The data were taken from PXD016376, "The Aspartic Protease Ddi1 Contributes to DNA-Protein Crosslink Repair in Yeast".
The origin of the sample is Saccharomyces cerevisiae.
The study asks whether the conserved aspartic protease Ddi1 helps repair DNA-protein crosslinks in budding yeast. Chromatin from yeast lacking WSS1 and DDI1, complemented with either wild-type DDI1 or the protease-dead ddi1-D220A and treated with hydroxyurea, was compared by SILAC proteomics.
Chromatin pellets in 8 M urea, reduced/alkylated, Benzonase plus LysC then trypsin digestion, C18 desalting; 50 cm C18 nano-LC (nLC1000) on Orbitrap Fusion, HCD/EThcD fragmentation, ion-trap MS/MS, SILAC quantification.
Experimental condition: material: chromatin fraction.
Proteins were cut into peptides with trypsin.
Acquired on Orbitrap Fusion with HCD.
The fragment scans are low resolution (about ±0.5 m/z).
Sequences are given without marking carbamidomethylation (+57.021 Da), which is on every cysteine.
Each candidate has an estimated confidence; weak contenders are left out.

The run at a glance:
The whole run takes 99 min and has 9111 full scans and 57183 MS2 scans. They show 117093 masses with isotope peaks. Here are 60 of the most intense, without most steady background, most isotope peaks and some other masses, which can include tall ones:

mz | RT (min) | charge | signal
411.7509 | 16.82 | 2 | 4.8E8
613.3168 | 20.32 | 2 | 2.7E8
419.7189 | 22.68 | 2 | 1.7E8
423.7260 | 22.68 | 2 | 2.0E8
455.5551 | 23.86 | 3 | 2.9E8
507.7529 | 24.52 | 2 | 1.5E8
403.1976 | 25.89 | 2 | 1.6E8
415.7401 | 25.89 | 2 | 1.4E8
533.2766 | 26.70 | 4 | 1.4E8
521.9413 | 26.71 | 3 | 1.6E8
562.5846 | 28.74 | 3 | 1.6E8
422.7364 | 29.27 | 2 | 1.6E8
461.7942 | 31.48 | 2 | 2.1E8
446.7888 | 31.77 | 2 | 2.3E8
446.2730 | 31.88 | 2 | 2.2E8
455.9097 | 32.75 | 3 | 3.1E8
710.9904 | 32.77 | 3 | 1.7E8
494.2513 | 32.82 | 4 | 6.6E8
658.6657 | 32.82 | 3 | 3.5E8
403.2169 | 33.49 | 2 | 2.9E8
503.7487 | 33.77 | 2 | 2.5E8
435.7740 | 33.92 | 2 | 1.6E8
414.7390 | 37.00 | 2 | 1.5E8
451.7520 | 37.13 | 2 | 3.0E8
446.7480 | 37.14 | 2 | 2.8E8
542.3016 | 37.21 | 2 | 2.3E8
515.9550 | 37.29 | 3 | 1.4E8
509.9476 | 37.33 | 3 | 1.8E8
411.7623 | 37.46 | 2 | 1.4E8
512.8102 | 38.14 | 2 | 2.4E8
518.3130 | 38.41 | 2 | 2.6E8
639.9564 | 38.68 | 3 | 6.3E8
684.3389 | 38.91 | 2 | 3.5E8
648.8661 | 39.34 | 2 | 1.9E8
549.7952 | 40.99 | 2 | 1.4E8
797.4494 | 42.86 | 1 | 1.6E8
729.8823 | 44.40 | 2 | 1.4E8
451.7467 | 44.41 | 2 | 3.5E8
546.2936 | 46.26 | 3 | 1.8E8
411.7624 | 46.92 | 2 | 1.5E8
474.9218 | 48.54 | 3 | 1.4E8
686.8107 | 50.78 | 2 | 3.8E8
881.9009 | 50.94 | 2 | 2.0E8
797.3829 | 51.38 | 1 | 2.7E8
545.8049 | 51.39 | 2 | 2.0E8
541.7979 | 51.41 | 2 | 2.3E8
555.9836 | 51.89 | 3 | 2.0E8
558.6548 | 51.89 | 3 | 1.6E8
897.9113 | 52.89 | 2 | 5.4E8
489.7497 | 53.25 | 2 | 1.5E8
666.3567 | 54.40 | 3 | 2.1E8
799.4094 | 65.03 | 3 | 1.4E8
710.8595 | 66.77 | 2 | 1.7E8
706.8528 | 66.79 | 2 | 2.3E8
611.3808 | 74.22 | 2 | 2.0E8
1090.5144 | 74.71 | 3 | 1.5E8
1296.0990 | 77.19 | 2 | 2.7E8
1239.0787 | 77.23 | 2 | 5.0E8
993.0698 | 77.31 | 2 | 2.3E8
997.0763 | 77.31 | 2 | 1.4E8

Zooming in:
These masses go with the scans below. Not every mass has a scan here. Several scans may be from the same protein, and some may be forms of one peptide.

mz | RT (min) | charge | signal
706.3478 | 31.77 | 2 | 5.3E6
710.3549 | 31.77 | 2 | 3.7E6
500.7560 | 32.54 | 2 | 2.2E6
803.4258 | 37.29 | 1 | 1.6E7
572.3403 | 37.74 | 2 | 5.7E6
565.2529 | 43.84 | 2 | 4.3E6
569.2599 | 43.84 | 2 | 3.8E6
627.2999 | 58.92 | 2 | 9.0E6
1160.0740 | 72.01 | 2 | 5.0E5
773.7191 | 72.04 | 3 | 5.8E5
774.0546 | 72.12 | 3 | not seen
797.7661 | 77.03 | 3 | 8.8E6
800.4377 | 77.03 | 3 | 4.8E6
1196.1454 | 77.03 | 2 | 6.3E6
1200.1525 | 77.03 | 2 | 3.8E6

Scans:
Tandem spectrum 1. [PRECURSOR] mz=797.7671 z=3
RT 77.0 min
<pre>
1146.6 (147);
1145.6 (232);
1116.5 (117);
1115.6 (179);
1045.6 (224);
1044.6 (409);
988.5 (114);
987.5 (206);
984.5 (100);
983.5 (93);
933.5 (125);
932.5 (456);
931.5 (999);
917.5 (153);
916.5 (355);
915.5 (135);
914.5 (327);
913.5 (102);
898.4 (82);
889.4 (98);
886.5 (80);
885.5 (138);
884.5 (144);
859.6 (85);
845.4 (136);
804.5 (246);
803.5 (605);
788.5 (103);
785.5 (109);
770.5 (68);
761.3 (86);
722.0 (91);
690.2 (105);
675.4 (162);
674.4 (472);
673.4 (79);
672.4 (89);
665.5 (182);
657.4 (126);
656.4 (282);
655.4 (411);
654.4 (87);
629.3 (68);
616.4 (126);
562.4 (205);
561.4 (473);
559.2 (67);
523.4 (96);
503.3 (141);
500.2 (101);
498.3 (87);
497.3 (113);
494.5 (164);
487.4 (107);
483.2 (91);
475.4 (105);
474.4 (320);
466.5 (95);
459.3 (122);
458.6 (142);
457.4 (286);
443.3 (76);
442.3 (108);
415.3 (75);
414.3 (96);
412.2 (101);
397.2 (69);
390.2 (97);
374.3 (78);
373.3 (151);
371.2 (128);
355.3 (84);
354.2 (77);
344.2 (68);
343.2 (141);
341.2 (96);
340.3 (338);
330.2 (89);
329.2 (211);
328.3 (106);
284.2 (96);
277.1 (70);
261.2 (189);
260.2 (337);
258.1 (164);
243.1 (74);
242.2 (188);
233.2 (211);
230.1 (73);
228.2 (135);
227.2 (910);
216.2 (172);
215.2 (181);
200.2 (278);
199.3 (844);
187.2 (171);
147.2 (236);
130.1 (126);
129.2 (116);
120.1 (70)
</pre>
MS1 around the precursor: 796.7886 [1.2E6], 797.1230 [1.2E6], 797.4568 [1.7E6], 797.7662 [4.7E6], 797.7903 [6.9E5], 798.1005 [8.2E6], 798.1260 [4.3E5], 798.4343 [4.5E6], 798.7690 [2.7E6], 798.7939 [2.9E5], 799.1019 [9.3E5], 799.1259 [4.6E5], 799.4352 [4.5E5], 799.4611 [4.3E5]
Labelled peaks:
imm(F)	120.1
y_1-NH3	130.1
y_1	147.2
y_3 2+	187.2
a_2	199.3
b_2	227.2
y_2-H2O	242.2
y_2	260.2
b_3	340.3
y_3-H2O	355.3
y_3	373.3
y_4	474.4
y_4 iso1	475.4
b_4	487.4
y_5	561.4
y_5 iso1	562.4
b_5	616.4
b_6-H2O	655.4
b_13-H2O 2+	665.5
y_6	674.4
y_6 iso1	675.4
b_14-H2O 2+	722.0
b_7-H2O	770.5
y_7-H2O	785.5
b_7	788.5
y_7	803.5
y_7 iso1	804.5
b_8	845.4
b_16 2+	859.6
b_9-H2O	898.4
y_8-H2O	913.5
y_8-NH3	914.5
y_8-NH3 iso1	915.5
b_9	916.5
b_9 iso1	917.5
y_8	931.5
y_8 iso1	932.5
b_10	987.5
b_10 iso1	988.5
y_9	1044.6
y_9 iso1	1045.6
b_11	1115.6
b_11 iso1	1116.5
y_10	1145.6
y_10 iso1	1146.6
Possible sequences: {"LILFEGDGAAQMTIQELSTILK": "near certain"}
Protein: Transaminated amino acid decarboxylase (ARO10, Q06408)

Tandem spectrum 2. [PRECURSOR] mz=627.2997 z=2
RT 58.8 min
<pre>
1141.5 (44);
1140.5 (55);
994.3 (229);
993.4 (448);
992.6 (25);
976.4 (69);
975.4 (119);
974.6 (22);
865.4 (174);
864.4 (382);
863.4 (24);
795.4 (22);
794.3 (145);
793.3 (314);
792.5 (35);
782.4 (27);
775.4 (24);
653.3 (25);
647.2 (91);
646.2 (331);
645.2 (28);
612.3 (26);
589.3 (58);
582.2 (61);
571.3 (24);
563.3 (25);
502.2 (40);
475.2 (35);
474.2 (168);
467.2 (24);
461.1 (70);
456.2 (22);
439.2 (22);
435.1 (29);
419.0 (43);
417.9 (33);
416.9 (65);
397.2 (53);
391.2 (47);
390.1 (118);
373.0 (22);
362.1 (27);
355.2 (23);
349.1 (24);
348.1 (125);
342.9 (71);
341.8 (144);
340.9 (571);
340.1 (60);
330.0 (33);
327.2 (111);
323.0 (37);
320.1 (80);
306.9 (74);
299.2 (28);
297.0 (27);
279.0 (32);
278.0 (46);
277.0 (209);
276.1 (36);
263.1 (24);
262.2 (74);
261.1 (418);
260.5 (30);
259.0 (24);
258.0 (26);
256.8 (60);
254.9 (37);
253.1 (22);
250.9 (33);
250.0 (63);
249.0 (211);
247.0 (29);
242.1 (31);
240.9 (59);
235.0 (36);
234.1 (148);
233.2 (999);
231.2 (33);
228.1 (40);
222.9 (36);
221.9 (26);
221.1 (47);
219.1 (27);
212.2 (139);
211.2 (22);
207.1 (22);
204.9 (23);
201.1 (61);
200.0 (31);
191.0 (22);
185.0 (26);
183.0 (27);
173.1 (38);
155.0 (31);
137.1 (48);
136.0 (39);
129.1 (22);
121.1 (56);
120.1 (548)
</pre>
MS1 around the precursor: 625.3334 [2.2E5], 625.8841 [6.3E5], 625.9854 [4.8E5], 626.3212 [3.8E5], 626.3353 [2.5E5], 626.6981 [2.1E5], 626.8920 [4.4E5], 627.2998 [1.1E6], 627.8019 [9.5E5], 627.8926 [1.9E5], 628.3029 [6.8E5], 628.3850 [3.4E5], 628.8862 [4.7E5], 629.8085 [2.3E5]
Labelled peaks:
imm(F)	120.1
y_1-H2O	137.1
y_1	155.0
y_2	212.2
a_2	233.2
b_2	261.1
y_3	327.2
b_3	390.1
y_4-H2O	456.2
y_4	474.2
y_4 iso1	475.2
y_5	589.3
y_6	646.2
y_7-H2O	775.4
y_7	793.3
y_7 iso1	794.3
y_8	864.4
y_8 iso1	865.4
y_9-H2O	975.4
y_9	993.4
y_9 iso1	994.3
y_10	1140.5
y_10 iso1	1141.5
Possible sequences: {"LFEAFGDFDGK[+8.0142]": "near certain"}
Protein: Transaminated amino acid decarboxylase (ARO10, Q06408)

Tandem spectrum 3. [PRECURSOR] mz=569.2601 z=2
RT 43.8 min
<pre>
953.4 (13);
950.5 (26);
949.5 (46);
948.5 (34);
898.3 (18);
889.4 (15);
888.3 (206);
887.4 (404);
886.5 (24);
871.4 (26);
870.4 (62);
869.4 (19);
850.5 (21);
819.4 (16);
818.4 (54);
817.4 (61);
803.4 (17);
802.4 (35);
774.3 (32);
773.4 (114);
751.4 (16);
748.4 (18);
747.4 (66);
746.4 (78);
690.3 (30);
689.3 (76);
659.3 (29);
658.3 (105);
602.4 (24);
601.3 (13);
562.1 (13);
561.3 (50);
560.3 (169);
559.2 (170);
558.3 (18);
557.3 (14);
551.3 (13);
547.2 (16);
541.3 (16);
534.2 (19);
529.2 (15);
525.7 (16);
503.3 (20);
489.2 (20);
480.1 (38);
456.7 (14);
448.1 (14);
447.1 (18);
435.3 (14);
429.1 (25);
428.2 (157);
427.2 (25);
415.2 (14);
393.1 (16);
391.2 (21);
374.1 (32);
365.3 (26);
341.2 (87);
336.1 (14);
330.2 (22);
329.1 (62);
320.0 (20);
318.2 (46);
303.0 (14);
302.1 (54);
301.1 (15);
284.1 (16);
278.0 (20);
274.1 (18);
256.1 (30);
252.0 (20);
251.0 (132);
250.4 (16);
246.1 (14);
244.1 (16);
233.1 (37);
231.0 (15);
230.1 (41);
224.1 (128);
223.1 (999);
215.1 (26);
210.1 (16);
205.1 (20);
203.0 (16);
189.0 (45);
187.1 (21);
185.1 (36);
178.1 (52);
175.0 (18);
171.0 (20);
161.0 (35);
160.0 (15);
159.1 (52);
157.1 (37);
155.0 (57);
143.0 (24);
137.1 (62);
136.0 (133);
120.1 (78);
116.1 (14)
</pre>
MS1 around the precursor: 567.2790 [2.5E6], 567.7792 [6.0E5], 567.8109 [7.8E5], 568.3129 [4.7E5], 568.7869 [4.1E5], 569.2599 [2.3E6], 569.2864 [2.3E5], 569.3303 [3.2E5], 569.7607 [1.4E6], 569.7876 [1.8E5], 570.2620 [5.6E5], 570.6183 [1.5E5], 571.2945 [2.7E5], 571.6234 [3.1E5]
Labelled peaks:
imm(Y)	136.0
y_1	155.0
imm(W)	159.1
a_2	223.1
b_2-H2O	233.1
b_2	251.0
y_2	341.2
b_3	365.3
y_3	428.2
y_3 iso1	429.1
b_4	480.1
y_4	559.2
y_5	658.3
y_5 iso1	659.3
y_6	773.4
y_6 iso1	774.3
y_7-NH3	870.4
y_7-NH3 iso1	871.4
y_7	887.4
y_7 iso1	888.3
Possible sequences: {"SYNDVMSWK[+8.0142]": "near certain"}
Protein: Transaminated amino acid decarboxylase (ARO10, Q06408)

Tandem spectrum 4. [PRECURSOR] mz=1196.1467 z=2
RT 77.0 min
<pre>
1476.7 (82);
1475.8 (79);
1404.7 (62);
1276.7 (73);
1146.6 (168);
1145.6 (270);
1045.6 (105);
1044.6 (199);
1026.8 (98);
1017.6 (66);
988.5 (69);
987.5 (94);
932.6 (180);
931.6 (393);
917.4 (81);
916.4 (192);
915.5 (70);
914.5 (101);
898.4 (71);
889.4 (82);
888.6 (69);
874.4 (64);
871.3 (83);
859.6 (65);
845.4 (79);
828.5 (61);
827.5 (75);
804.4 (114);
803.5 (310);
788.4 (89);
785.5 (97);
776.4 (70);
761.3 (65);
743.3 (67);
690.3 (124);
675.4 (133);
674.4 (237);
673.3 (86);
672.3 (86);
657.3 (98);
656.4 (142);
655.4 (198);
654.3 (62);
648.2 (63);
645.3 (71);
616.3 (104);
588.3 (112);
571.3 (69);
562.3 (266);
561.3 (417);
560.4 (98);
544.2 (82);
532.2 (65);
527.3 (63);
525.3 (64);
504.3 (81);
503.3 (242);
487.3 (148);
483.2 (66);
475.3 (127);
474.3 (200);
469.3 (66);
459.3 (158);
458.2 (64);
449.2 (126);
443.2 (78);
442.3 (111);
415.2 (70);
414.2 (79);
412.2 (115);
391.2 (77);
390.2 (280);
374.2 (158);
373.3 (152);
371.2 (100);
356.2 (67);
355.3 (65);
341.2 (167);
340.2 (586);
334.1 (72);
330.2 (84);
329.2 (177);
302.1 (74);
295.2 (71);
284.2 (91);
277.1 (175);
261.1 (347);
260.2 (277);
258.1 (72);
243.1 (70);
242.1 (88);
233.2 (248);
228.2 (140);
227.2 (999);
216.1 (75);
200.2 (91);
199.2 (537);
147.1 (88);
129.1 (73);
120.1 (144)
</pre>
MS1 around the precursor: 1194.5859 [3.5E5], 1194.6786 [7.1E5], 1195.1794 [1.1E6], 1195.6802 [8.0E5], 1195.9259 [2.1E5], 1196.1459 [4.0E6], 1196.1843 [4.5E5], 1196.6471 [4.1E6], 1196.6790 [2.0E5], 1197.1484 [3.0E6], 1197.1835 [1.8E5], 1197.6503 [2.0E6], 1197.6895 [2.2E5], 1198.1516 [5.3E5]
The same neutral mass as scan 1, in a different charge state and at about the same time. The peaks in common include scan 1's y_3, y_4, y_5, y_6, y_7, y_8, y_9 and y_10.
Labelled peaks:
imm(F)	120.1
y_1-H2O	129.1
y_1	147.1
a_2	199.2
b_2	227.2
y_2-H2O	242.1
y_2	260.2
b_3	340.2
y_3-H2O	355.3
y_3-NH3	356.2
y_3	373.3
a_4	459.3
b_4-H2O	469.3
y_4	474.3
b_4	487.3
y_5	561.3
a_5	588.3
b_5	616.3
a_6	645.3
b_6-H2O	655.4
b_6	673.3
y_6	674.4
y_6 iso1	675.4
y_7-H2O	785.5
b_7	788.4
y_7	803.5
y_7 iso1	804.4
b_8-H2O	827.5
b_8	845.4
b_9-H2O	898.4
y_8-NH3	914.5
y_8-NH3 iso1	915.5
b_9	916.4
b_9 iso1	917.4
y_8	931.6
y_8 iso1	932.6
b_10	987.5
b_10 iso1	988.5
y_9	1044.6
y_9 iso1	1045.6
y_10	1145.6
y_10 iso1	1146.6
y_11	1276.7
y_12	1404.7
y_13	1475.8
y_13 iso1	1476.7
Possible sequences: {"LILFEGDGAAQMTIQELSTILK": "near certain"}
Protein: Transaminated amino acid decarboxylase (ARO10, Q06408)

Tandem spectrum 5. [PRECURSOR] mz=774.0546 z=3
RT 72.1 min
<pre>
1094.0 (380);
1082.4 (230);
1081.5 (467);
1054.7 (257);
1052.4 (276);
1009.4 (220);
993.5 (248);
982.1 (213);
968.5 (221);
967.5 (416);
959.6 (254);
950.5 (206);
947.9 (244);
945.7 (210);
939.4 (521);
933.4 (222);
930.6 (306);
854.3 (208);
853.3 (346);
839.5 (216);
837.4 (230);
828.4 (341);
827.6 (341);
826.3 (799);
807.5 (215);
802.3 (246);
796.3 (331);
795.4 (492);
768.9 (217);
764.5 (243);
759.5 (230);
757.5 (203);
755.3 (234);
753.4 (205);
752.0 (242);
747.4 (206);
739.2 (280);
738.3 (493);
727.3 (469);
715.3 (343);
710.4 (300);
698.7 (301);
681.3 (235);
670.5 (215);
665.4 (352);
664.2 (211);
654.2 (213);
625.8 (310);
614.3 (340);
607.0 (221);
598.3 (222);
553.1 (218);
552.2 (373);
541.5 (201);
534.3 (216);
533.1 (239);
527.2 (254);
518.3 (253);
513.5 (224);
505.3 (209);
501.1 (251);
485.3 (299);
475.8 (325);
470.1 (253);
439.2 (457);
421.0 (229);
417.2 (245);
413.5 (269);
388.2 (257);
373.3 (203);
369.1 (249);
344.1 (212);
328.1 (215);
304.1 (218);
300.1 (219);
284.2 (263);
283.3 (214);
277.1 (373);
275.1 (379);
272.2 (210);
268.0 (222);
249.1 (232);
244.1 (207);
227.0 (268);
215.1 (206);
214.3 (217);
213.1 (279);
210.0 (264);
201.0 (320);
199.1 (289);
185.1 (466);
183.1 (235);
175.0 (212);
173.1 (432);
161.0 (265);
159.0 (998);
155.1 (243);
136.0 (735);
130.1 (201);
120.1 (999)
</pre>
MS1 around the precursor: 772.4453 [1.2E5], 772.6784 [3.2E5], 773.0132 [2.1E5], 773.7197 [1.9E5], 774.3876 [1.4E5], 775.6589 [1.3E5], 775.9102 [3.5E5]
Labelled peaks:
imm(Y)	136.0
imm(W)	159.0
y_1	175.0
b_2	275.1
y_2	304.1
b_3	388.2
y_3	417.2
y_4	518.3
b_5	598.3
y_5	681.3
b_6	727.3
y_6	738.3
y_6 iso1	739.2
y_12 2+	747.4
b_7	826.3
y_7	853.3
y_7 iso1	854.3
b_8	939.4
y_8	967.5
y_8 iso1	968.5
y_9	1081.5
y_9 iso1	1082.4
Possible sequences: {"CNIPLEVIIWNNN[+0.9840]GYTIER selected as M+1": "very likely"}
Protein: Transaminated amino acid decarboxylase (ARO10, Q06408)

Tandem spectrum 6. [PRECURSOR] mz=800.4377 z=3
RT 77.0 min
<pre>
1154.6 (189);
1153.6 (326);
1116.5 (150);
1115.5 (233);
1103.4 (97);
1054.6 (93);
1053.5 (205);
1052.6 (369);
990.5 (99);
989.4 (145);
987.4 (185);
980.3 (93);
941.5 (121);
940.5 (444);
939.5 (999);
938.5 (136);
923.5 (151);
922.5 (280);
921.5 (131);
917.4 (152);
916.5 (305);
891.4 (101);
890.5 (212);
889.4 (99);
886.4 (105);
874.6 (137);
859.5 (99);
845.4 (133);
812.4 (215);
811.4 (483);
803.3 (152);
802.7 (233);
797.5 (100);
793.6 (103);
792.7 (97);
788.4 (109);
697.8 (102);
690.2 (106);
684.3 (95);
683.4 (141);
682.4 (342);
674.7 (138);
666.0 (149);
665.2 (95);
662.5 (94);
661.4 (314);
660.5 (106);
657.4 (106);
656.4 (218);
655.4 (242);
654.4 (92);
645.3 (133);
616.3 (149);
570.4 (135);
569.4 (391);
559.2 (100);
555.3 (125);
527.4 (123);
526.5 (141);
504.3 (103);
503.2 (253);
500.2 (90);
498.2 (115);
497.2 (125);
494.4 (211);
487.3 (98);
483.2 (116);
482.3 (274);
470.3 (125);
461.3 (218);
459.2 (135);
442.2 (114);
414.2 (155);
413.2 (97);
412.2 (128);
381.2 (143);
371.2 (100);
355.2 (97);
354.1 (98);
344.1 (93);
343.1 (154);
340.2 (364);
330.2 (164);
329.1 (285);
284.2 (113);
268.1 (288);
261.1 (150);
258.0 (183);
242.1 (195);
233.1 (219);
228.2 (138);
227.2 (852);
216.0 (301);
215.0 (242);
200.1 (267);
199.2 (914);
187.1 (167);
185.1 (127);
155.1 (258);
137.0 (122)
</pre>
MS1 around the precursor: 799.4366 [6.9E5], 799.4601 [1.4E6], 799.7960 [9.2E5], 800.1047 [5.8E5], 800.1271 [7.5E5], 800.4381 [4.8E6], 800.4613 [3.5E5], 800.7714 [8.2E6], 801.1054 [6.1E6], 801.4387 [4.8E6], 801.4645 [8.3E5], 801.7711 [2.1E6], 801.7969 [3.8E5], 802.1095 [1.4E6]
Relative to scan 1, this peptide measures about 8.01 Da heavier. Recurring here: that scan's b_4, b_5, b_7, b_8, b_9, b_10, b_11 and b_16 2+. Shifted by that mass: that scan's y_1 to 155.1, y_2 to 268.1, y_3 to 381.2, y_4 to 482.3, y_5 to 569.4.
Labelled peaks:
y_1	155.1
a_2	199.2
b_2	227.2
y_2	268.1
b_3	340.2
y_3	381.2
y_4	482.3
y_4 iso1	483.2
b_4	487.3
y_5	569.4
y_5 iso1	570.4
b_5	616.3
b_6-H2O	655.4
y_6	682.4
y_6 iso1	683.4
b_7	788.4
y_7	811.4
y_7 iso1	812.4
b_8	845.4
b_16 2+	859.5
b_9	916.5
b_9 iso1	917.4
y_8-H2O	921.5
y_8-NH3	922.5
y_8-NH3 iso1	923.5
y_8	939.5
y_8 iso1	940.5
b_10	987.4
y_9	1052.6
y_9 iso1	1053.5
b_11	1115.5
b_11 iso1	1116.5
y_10	1153.6
y_10 iso1	1154.6
Possible sequences: {"LILFEGDGAAQMTIQELSTILK[+8.0142]": "near certain"}
Protein: Transaminated amino acid decarboxylase (ARO10, Q06408)

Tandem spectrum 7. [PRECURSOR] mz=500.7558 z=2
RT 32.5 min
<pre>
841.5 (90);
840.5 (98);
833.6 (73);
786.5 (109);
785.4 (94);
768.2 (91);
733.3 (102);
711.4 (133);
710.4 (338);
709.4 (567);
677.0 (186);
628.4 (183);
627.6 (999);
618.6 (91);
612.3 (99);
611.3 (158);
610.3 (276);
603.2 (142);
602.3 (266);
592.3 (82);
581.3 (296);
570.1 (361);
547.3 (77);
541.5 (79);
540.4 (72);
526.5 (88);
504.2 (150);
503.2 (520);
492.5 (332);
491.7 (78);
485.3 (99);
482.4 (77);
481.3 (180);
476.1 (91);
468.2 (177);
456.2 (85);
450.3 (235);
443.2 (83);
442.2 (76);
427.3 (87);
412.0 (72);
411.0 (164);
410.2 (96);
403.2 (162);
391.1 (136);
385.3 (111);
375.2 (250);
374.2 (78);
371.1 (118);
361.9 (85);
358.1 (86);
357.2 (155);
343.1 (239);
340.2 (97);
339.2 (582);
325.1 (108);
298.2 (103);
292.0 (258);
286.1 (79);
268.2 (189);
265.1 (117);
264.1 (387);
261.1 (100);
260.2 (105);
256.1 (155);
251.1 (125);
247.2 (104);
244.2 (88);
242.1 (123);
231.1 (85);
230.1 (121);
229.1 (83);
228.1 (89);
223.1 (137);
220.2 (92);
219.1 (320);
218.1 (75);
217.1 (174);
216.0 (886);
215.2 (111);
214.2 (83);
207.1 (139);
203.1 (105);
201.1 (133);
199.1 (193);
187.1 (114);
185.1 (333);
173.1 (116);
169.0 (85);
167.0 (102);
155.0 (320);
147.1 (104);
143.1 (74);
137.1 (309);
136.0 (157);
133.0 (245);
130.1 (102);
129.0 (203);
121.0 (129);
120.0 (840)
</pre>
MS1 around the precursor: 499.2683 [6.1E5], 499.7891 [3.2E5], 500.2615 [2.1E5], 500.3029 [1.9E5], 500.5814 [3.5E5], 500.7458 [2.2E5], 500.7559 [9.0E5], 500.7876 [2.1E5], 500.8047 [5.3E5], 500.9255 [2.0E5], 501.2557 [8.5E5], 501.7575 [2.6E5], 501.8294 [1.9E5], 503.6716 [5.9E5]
Labelled peaks:
a_1	133.0
y_1-H2O	137.1
y_1	155.0
y_2-NH3	251.1
a_2	264.1
y_2	268.2
b_2	292.0
y_3	339.2
b_3	391.1
y_4	410.2
y_5	481.3
y_5 iso1	482.4
prec-H2O 2+	491.7
prec-NH3 2+	492.5
y_6-H2O	592.3
y_6	610.3
y_7	709.4
y_7 iso1	710.4
b_7	733.3
Possible sequences: {"CMVEAAALK[+8.0142]": "near certain"}
Protein: Transaminated amino acid decarboxylase (ARO10, Q06408)

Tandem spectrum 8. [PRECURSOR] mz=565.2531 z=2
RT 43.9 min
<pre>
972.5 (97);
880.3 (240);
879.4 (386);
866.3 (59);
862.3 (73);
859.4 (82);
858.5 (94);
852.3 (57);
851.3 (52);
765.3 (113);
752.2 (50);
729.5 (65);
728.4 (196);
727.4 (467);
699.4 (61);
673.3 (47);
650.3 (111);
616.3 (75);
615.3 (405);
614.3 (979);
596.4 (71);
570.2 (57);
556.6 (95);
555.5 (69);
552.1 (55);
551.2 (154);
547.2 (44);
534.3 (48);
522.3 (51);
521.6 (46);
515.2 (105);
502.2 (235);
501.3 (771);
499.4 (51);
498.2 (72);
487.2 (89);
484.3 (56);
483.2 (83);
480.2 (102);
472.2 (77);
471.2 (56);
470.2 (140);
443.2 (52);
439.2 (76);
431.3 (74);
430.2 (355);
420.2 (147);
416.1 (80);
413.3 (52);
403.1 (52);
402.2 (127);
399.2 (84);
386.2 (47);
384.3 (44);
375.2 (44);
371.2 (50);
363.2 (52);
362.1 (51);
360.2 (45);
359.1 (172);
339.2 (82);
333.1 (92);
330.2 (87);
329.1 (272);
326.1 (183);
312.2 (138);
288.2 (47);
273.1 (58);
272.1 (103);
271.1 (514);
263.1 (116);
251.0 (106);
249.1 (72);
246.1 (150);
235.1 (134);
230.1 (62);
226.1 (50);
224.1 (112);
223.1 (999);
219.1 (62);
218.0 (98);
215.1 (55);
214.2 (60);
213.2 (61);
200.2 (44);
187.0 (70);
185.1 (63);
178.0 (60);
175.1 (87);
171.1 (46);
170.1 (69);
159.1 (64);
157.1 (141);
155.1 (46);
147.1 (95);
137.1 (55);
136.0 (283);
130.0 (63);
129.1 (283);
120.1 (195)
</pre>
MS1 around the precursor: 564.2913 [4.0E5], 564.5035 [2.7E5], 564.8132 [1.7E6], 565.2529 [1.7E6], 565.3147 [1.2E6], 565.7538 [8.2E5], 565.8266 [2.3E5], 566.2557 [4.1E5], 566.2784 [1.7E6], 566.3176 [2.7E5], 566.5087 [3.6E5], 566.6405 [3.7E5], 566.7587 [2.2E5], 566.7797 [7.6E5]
Against scan 3, the neutral mass is about 8.01 Da lighter. Shared peaks include that scan's b_2 and b_4. Shifted by that mass: that scan's y_1 to 147.1, y_2 to 333.1, y_3 to 420.2, y_4 to 551.2, y_5 to 650.3.
Labelled peaks:
y_1-H2O	129.1
imm(Y)	136.0
y_1	147.1
imm(W)	159.1
a_2	223.1
b_2	251.0
y_2	333.1
y_3-H2O	402.2
y_3	420.2
b_4	480.2
y_4-NH3	534.3
y_4	551.2
y_4 iso1	552.1
y_5	650.3
y_6	765.3
y_7-NH3	862.3
y_7	879.4
y_7 iso1	880.3
Possible sequences: {"SYNDVMSWK": "near certain"}
Protein: Transaminated amino acid decarboxylase (ARO10, Q06408)

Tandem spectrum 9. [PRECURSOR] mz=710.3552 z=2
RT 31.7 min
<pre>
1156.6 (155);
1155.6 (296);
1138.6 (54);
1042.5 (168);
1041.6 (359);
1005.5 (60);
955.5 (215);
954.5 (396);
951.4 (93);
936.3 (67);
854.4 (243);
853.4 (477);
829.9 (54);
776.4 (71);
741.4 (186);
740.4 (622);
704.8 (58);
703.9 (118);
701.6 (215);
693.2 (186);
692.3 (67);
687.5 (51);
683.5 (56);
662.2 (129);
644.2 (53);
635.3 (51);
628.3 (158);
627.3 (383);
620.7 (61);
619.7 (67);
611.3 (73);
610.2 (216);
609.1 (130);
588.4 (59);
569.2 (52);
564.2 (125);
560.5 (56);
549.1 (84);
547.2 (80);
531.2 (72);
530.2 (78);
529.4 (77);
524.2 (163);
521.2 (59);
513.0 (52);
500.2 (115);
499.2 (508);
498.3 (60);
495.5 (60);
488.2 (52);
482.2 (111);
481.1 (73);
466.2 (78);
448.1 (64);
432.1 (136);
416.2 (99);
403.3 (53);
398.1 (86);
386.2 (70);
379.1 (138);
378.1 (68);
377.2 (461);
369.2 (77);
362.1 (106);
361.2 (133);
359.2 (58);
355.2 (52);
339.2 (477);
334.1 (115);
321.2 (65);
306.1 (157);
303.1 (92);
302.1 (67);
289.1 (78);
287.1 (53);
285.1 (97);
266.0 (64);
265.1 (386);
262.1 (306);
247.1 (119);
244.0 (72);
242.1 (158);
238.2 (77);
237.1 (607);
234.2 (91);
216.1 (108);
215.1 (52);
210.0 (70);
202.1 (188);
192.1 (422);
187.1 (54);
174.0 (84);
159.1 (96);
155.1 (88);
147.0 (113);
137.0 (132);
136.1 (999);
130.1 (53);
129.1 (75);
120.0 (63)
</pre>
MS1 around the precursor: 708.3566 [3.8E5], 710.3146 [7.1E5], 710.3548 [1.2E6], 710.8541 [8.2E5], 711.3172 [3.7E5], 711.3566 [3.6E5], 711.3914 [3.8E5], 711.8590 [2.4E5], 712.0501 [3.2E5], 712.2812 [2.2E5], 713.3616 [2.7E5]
Labelled peaks:
y_1	155.1
a_2	237.1
y_2	242.1
b_2-H2O	247.1
b_2	265.1
y_3-H2O	321.2
y_3	339.2
b_3-H2O	361.2
b_3	379.1
b_4-H2O	448.1
b_4	466.2
y_4-H2O	481.1
y_4-NH3	482.2
y_4	499.2
y_4 iso1	500.2
y_9 2+	521.2
b_5-H2O	549.1
y_5-NH3	610.2
y_5-NH3 iso1	611.3
y_5	627.3
y_5 iso1	628.3
prec-H2O 2+	701.6
y_6	740.4
y_6 iso1	741.4
b_7-NH3	776.4
y_7	853.4
y_7 iso1	854.4
y_8	954.5
y_8 iso1	955.5
y_9	1041.6
y_9 iso1	1042.5
y_10-NH3	1138.6
y_10	1155.6
y_10 iso1	1156.6
Possible sequences: {"YTNSTLIQCPSK[+8.0142]": "near certain"}
Protein: Transaminated amino acid decarboxylase (ARO10, Q06408)

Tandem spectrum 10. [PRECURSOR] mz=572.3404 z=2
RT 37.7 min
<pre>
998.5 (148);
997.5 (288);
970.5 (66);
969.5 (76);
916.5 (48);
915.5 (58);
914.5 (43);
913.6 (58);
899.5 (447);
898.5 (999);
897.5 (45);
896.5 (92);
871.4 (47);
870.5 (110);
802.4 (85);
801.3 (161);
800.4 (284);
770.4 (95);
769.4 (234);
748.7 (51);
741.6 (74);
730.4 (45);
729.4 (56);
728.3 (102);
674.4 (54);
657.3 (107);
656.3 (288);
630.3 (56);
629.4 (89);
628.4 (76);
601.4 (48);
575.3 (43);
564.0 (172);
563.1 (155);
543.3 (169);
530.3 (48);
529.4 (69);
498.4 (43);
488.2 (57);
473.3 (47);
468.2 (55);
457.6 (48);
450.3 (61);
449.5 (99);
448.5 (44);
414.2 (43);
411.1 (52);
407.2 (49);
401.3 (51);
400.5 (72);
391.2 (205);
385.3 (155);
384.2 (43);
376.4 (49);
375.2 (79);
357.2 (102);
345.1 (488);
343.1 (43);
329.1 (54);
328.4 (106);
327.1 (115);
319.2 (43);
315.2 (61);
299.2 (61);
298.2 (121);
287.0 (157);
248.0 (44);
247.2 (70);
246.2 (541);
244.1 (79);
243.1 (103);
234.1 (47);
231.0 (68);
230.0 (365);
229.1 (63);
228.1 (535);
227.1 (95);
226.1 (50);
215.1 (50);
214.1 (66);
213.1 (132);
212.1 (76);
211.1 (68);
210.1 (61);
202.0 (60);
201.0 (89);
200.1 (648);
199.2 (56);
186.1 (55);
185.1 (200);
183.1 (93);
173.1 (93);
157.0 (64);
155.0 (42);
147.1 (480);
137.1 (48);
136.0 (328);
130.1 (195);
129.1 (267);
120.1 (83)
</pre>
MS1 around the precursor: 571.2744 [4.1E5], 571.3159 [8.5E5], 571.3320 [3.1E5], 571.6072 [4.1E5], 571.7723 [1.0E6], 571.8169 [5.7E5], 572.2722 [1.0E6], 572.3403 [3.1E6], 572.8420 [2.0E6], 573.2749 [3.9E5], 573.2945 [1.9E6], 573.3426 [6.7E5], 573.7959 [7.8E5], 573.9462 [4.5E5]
Labelled peaks:
a_1 or y_1-H2O	129.1
y_1	147.1
b_2-H2O	226.1
b_2-NH3	227.1
y_2-H2O	228.1
y_2	246.2
y_3-H2O	357.2
y_3	375.2
b_7 2+	385.3
b_4	414.2
y_4	488.2
b_5	543.3
y_5	601.4
a_6	628.4
b_6	656.3
b_6 iso1	657.3
b_7	769.4
b_7 iso1	770.4
a_8	870.5
b_8	898.5
b_8 iso1	899.5
b_9	997.5
b_9 iso1	998.5
Possible sequences: {"RSGIELLEVK": "near certain"}
Protein: Transaminated amino acid decarboxylase (ARO10, Q06408)

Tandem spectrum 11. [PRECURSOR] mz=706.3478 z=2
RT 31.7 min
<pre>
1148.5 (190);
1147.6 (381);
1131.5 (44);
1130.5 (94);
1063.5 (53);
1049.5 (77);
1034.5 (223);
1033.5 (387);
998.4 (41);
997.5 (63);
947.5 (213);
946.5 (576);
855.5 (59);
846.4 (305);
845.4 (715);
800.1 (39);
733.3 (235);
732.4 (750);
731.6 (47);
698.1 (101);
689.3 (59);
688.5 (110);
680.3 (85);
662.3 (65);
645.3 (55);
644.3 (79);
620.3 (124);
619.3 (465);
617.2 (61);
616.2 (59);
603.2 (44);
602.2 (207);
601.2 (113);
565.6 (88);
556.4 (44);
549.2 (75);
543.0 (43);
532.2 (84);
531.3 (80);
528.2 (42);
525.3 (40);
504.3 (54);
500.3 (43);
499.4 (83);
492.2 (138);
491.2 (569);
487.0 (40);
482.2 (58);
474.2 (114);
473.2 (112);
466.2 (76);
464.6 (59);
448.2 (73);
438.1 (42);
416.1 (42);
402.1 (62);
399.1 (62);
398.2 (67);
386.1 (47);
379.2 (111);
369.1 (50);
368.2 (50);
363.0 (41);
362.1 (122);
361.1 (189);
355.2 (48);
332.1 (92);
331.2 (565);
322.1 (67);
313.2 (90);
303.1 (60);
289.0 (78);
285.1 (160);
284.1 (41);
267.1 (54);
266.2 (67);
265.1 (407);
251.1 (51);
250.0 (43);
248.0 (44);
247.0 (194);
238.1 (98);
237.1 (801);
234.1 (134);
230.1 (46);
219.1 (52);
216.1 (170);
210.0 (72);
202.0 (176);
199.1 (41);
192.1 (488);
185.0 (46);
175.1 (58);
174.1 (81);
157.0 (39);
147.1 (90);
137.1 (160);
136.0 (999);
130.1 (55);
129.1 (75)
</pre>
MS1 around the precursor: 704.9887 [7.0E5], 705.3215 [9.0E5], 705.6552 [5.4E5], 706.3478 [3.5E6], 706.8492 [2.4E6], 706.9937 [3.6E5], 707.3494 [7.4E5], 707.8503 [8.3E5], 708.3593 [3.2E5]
Relative to scan 9, this peptide measures about 8.01 Da lighter. Recurring here: that scan's b_2, b_3 and b_4. Shifted by that mass: that scan's y_1 to 147.1, y_2 to 234.1, y_3 to 331.2, y_4 to 491.2, y_5 to 619.3.
Labelled peaks:
y_1-H2O	129.1
y_1	147.1
y_2-H2O	216.1
y_2	234.1
a_2	237.1
b_2-H2O	247.0
b_2	265.1
y_3-H2O	313.2
y_3	331.2
b_3-H2O	361.1
b_3	379.2
b_4-H2O	448.2
b_4	466.2
y_4-H2O	473.2
y_4-NH3	474.2
y_4	491.2
y_4 iso1	492.2
b_5-H2O	549.2
y_5-H2O	601.2
y_5-NH3	602.2
y_5-NH3 iso1	603.2
y_5	619.3
y_5 iso1	620.3
b_6-H2O	662.3
b_6	680.3
y_6	732.4
y_6 iso1	733.3
y_7	845.4
y_7 iso1	846.4
y_8	946.5
y_8 iso1	947.5
y_9	1033.5
y_9 iso1	1034.5
b_9-H2O	1063.5
y_10-NH3	1130.5
y_10-NH3 iso1	1131.5
y_10	1147.6
y_10 iso1	1148.5
Possible sequences: {"YTNSTLIQCPSK": "near certain"}
Protein: Transaminated amino acid decarboxylase (ARO10, Q06408)

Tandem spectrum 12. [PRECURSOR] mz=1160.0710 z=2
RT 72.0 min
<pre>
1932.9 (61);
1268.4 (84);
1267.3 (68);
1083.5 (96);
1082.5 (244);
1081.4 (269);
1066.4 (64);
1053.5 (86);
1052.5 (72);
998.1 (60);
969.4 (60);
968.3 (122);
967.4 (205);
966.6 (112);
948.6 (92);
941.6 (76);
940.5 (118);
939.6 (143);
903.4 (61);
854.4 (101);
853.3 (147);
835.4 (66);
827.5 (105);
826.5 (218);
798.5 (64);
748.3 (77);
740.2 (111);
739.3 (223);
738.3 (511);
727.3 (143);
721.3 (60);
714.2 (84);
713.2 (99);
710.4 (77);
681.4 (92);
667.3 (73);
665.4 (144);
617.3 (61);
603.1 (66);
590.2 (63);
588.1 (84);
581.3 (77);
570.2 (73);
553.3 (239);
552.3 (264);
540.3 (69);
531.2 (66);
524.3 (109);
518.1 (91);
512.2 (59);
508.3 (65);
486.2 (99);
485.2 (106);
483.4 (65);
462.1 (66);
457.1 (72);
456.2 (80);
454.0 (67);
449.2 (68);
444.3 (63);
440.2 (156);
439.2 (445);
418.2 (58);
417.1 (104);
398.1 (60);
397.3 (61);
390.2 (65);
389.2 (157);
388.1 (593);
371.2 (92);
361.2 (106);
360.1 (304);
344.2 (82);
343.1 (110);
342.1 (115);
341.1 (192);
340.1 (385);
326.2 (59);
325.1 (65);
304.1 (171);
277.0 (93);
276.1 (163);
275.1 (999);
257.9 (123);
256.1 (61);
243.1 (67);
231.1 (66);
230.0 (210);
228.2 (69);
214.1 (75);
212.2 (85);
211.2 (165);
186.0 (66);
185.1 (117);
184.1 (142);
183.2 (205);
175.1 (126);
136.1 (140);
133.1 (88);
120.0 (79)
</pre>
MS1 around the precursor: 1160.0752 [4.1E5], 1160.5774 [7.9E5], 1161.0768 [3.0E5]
Labelled peaks:
a_1	133.1
imm(Y)	136.1
y_1	175.1
b_2-NH3	257.9
b_2	275.1
y_2	304.1
a_3	360.1
b_3-NH3	371.2
b_3	388.1
b_3 iso1	389.2
y_3	417.1
b_4	485.2
y_4	518.1
a_5	570.2
b_5-NH3	581.3
y_5	681.4
b_6-NH3	710.4
y_6-NH3	721.3
b_6	727.3
y_6	738.3
y_6 iso1	739.3
a_7	798.5
b_7	826.5
b_7 iso1	827.5
y_7-H2O	835.4
y_7	853.3
y_7 iso1	854.4
b_8	939.6
y_16 2+	966.6
y_8	967.4
y_8 iso1	968.3
b_9	1052.5
y_9	1081.4
Possible sequences: {"CNIPLEVIIWNNN[+0.9840]GYTIER": "near certain"}
Protein: Transaminated amino acid decarboxylase (ARO10, Q06408)

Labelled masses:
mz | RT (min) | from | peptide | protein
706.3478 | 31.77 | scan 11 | YTNSTLIQCPSK | ARO10
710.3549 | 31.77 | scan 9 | YTNSTLIQCPSK[+8.0142] | ARO10
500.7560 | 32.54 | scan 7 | CMVEAAALK[+8.0142] | ARO10
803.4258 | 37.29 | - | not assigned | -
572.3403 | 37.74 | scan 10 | RSGIELLEVK | ARO10
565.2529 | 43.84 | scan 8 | SYNDVMSWK | ARO10
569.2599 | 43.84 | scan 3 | SYNDVMSWK[+8.0142] | ARO10
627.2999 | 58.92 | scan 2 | LFEAFGDFDGK[+8.0142] | ARO10
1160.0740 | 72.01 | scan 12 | CNIPLEVIIWNNN[+0.9840]GYTIER | ARO10
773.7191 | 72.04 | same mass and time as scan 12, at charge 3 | CNIPLEVIIWNNN[+0.9840]GYTIER | ARO10
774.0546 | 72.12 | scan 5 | CNIPLEVIIWNNN[+0.9840]GYTIER selected as M+1 | ARO10
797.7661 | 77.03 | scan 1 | LILFEGDGAAQMTIQELSTILK | ARO10
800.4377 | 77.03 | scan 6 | LILFEGDGAAQMTIQELSTILK[+8.0142] | ARO10
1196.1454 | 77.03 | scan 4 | LILFEGDGAAQMTIQELSTILK | ARO10
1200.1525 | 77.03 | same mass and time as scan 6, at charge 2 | LILFEGDGAAQMTIQELSTILK[+8.0142] | ARO10

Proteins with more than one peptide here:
- Scans 1, 2, 3, 4, 5, 6, 7, 8, 9, 10, 11 and 12: 7 peptides of Transaminated amino acid decarboxylase (ARO10, Q06408). These scans cover residues 506-546, 554-562, 566-588, 602-611 and 623-631 of its 635 residues.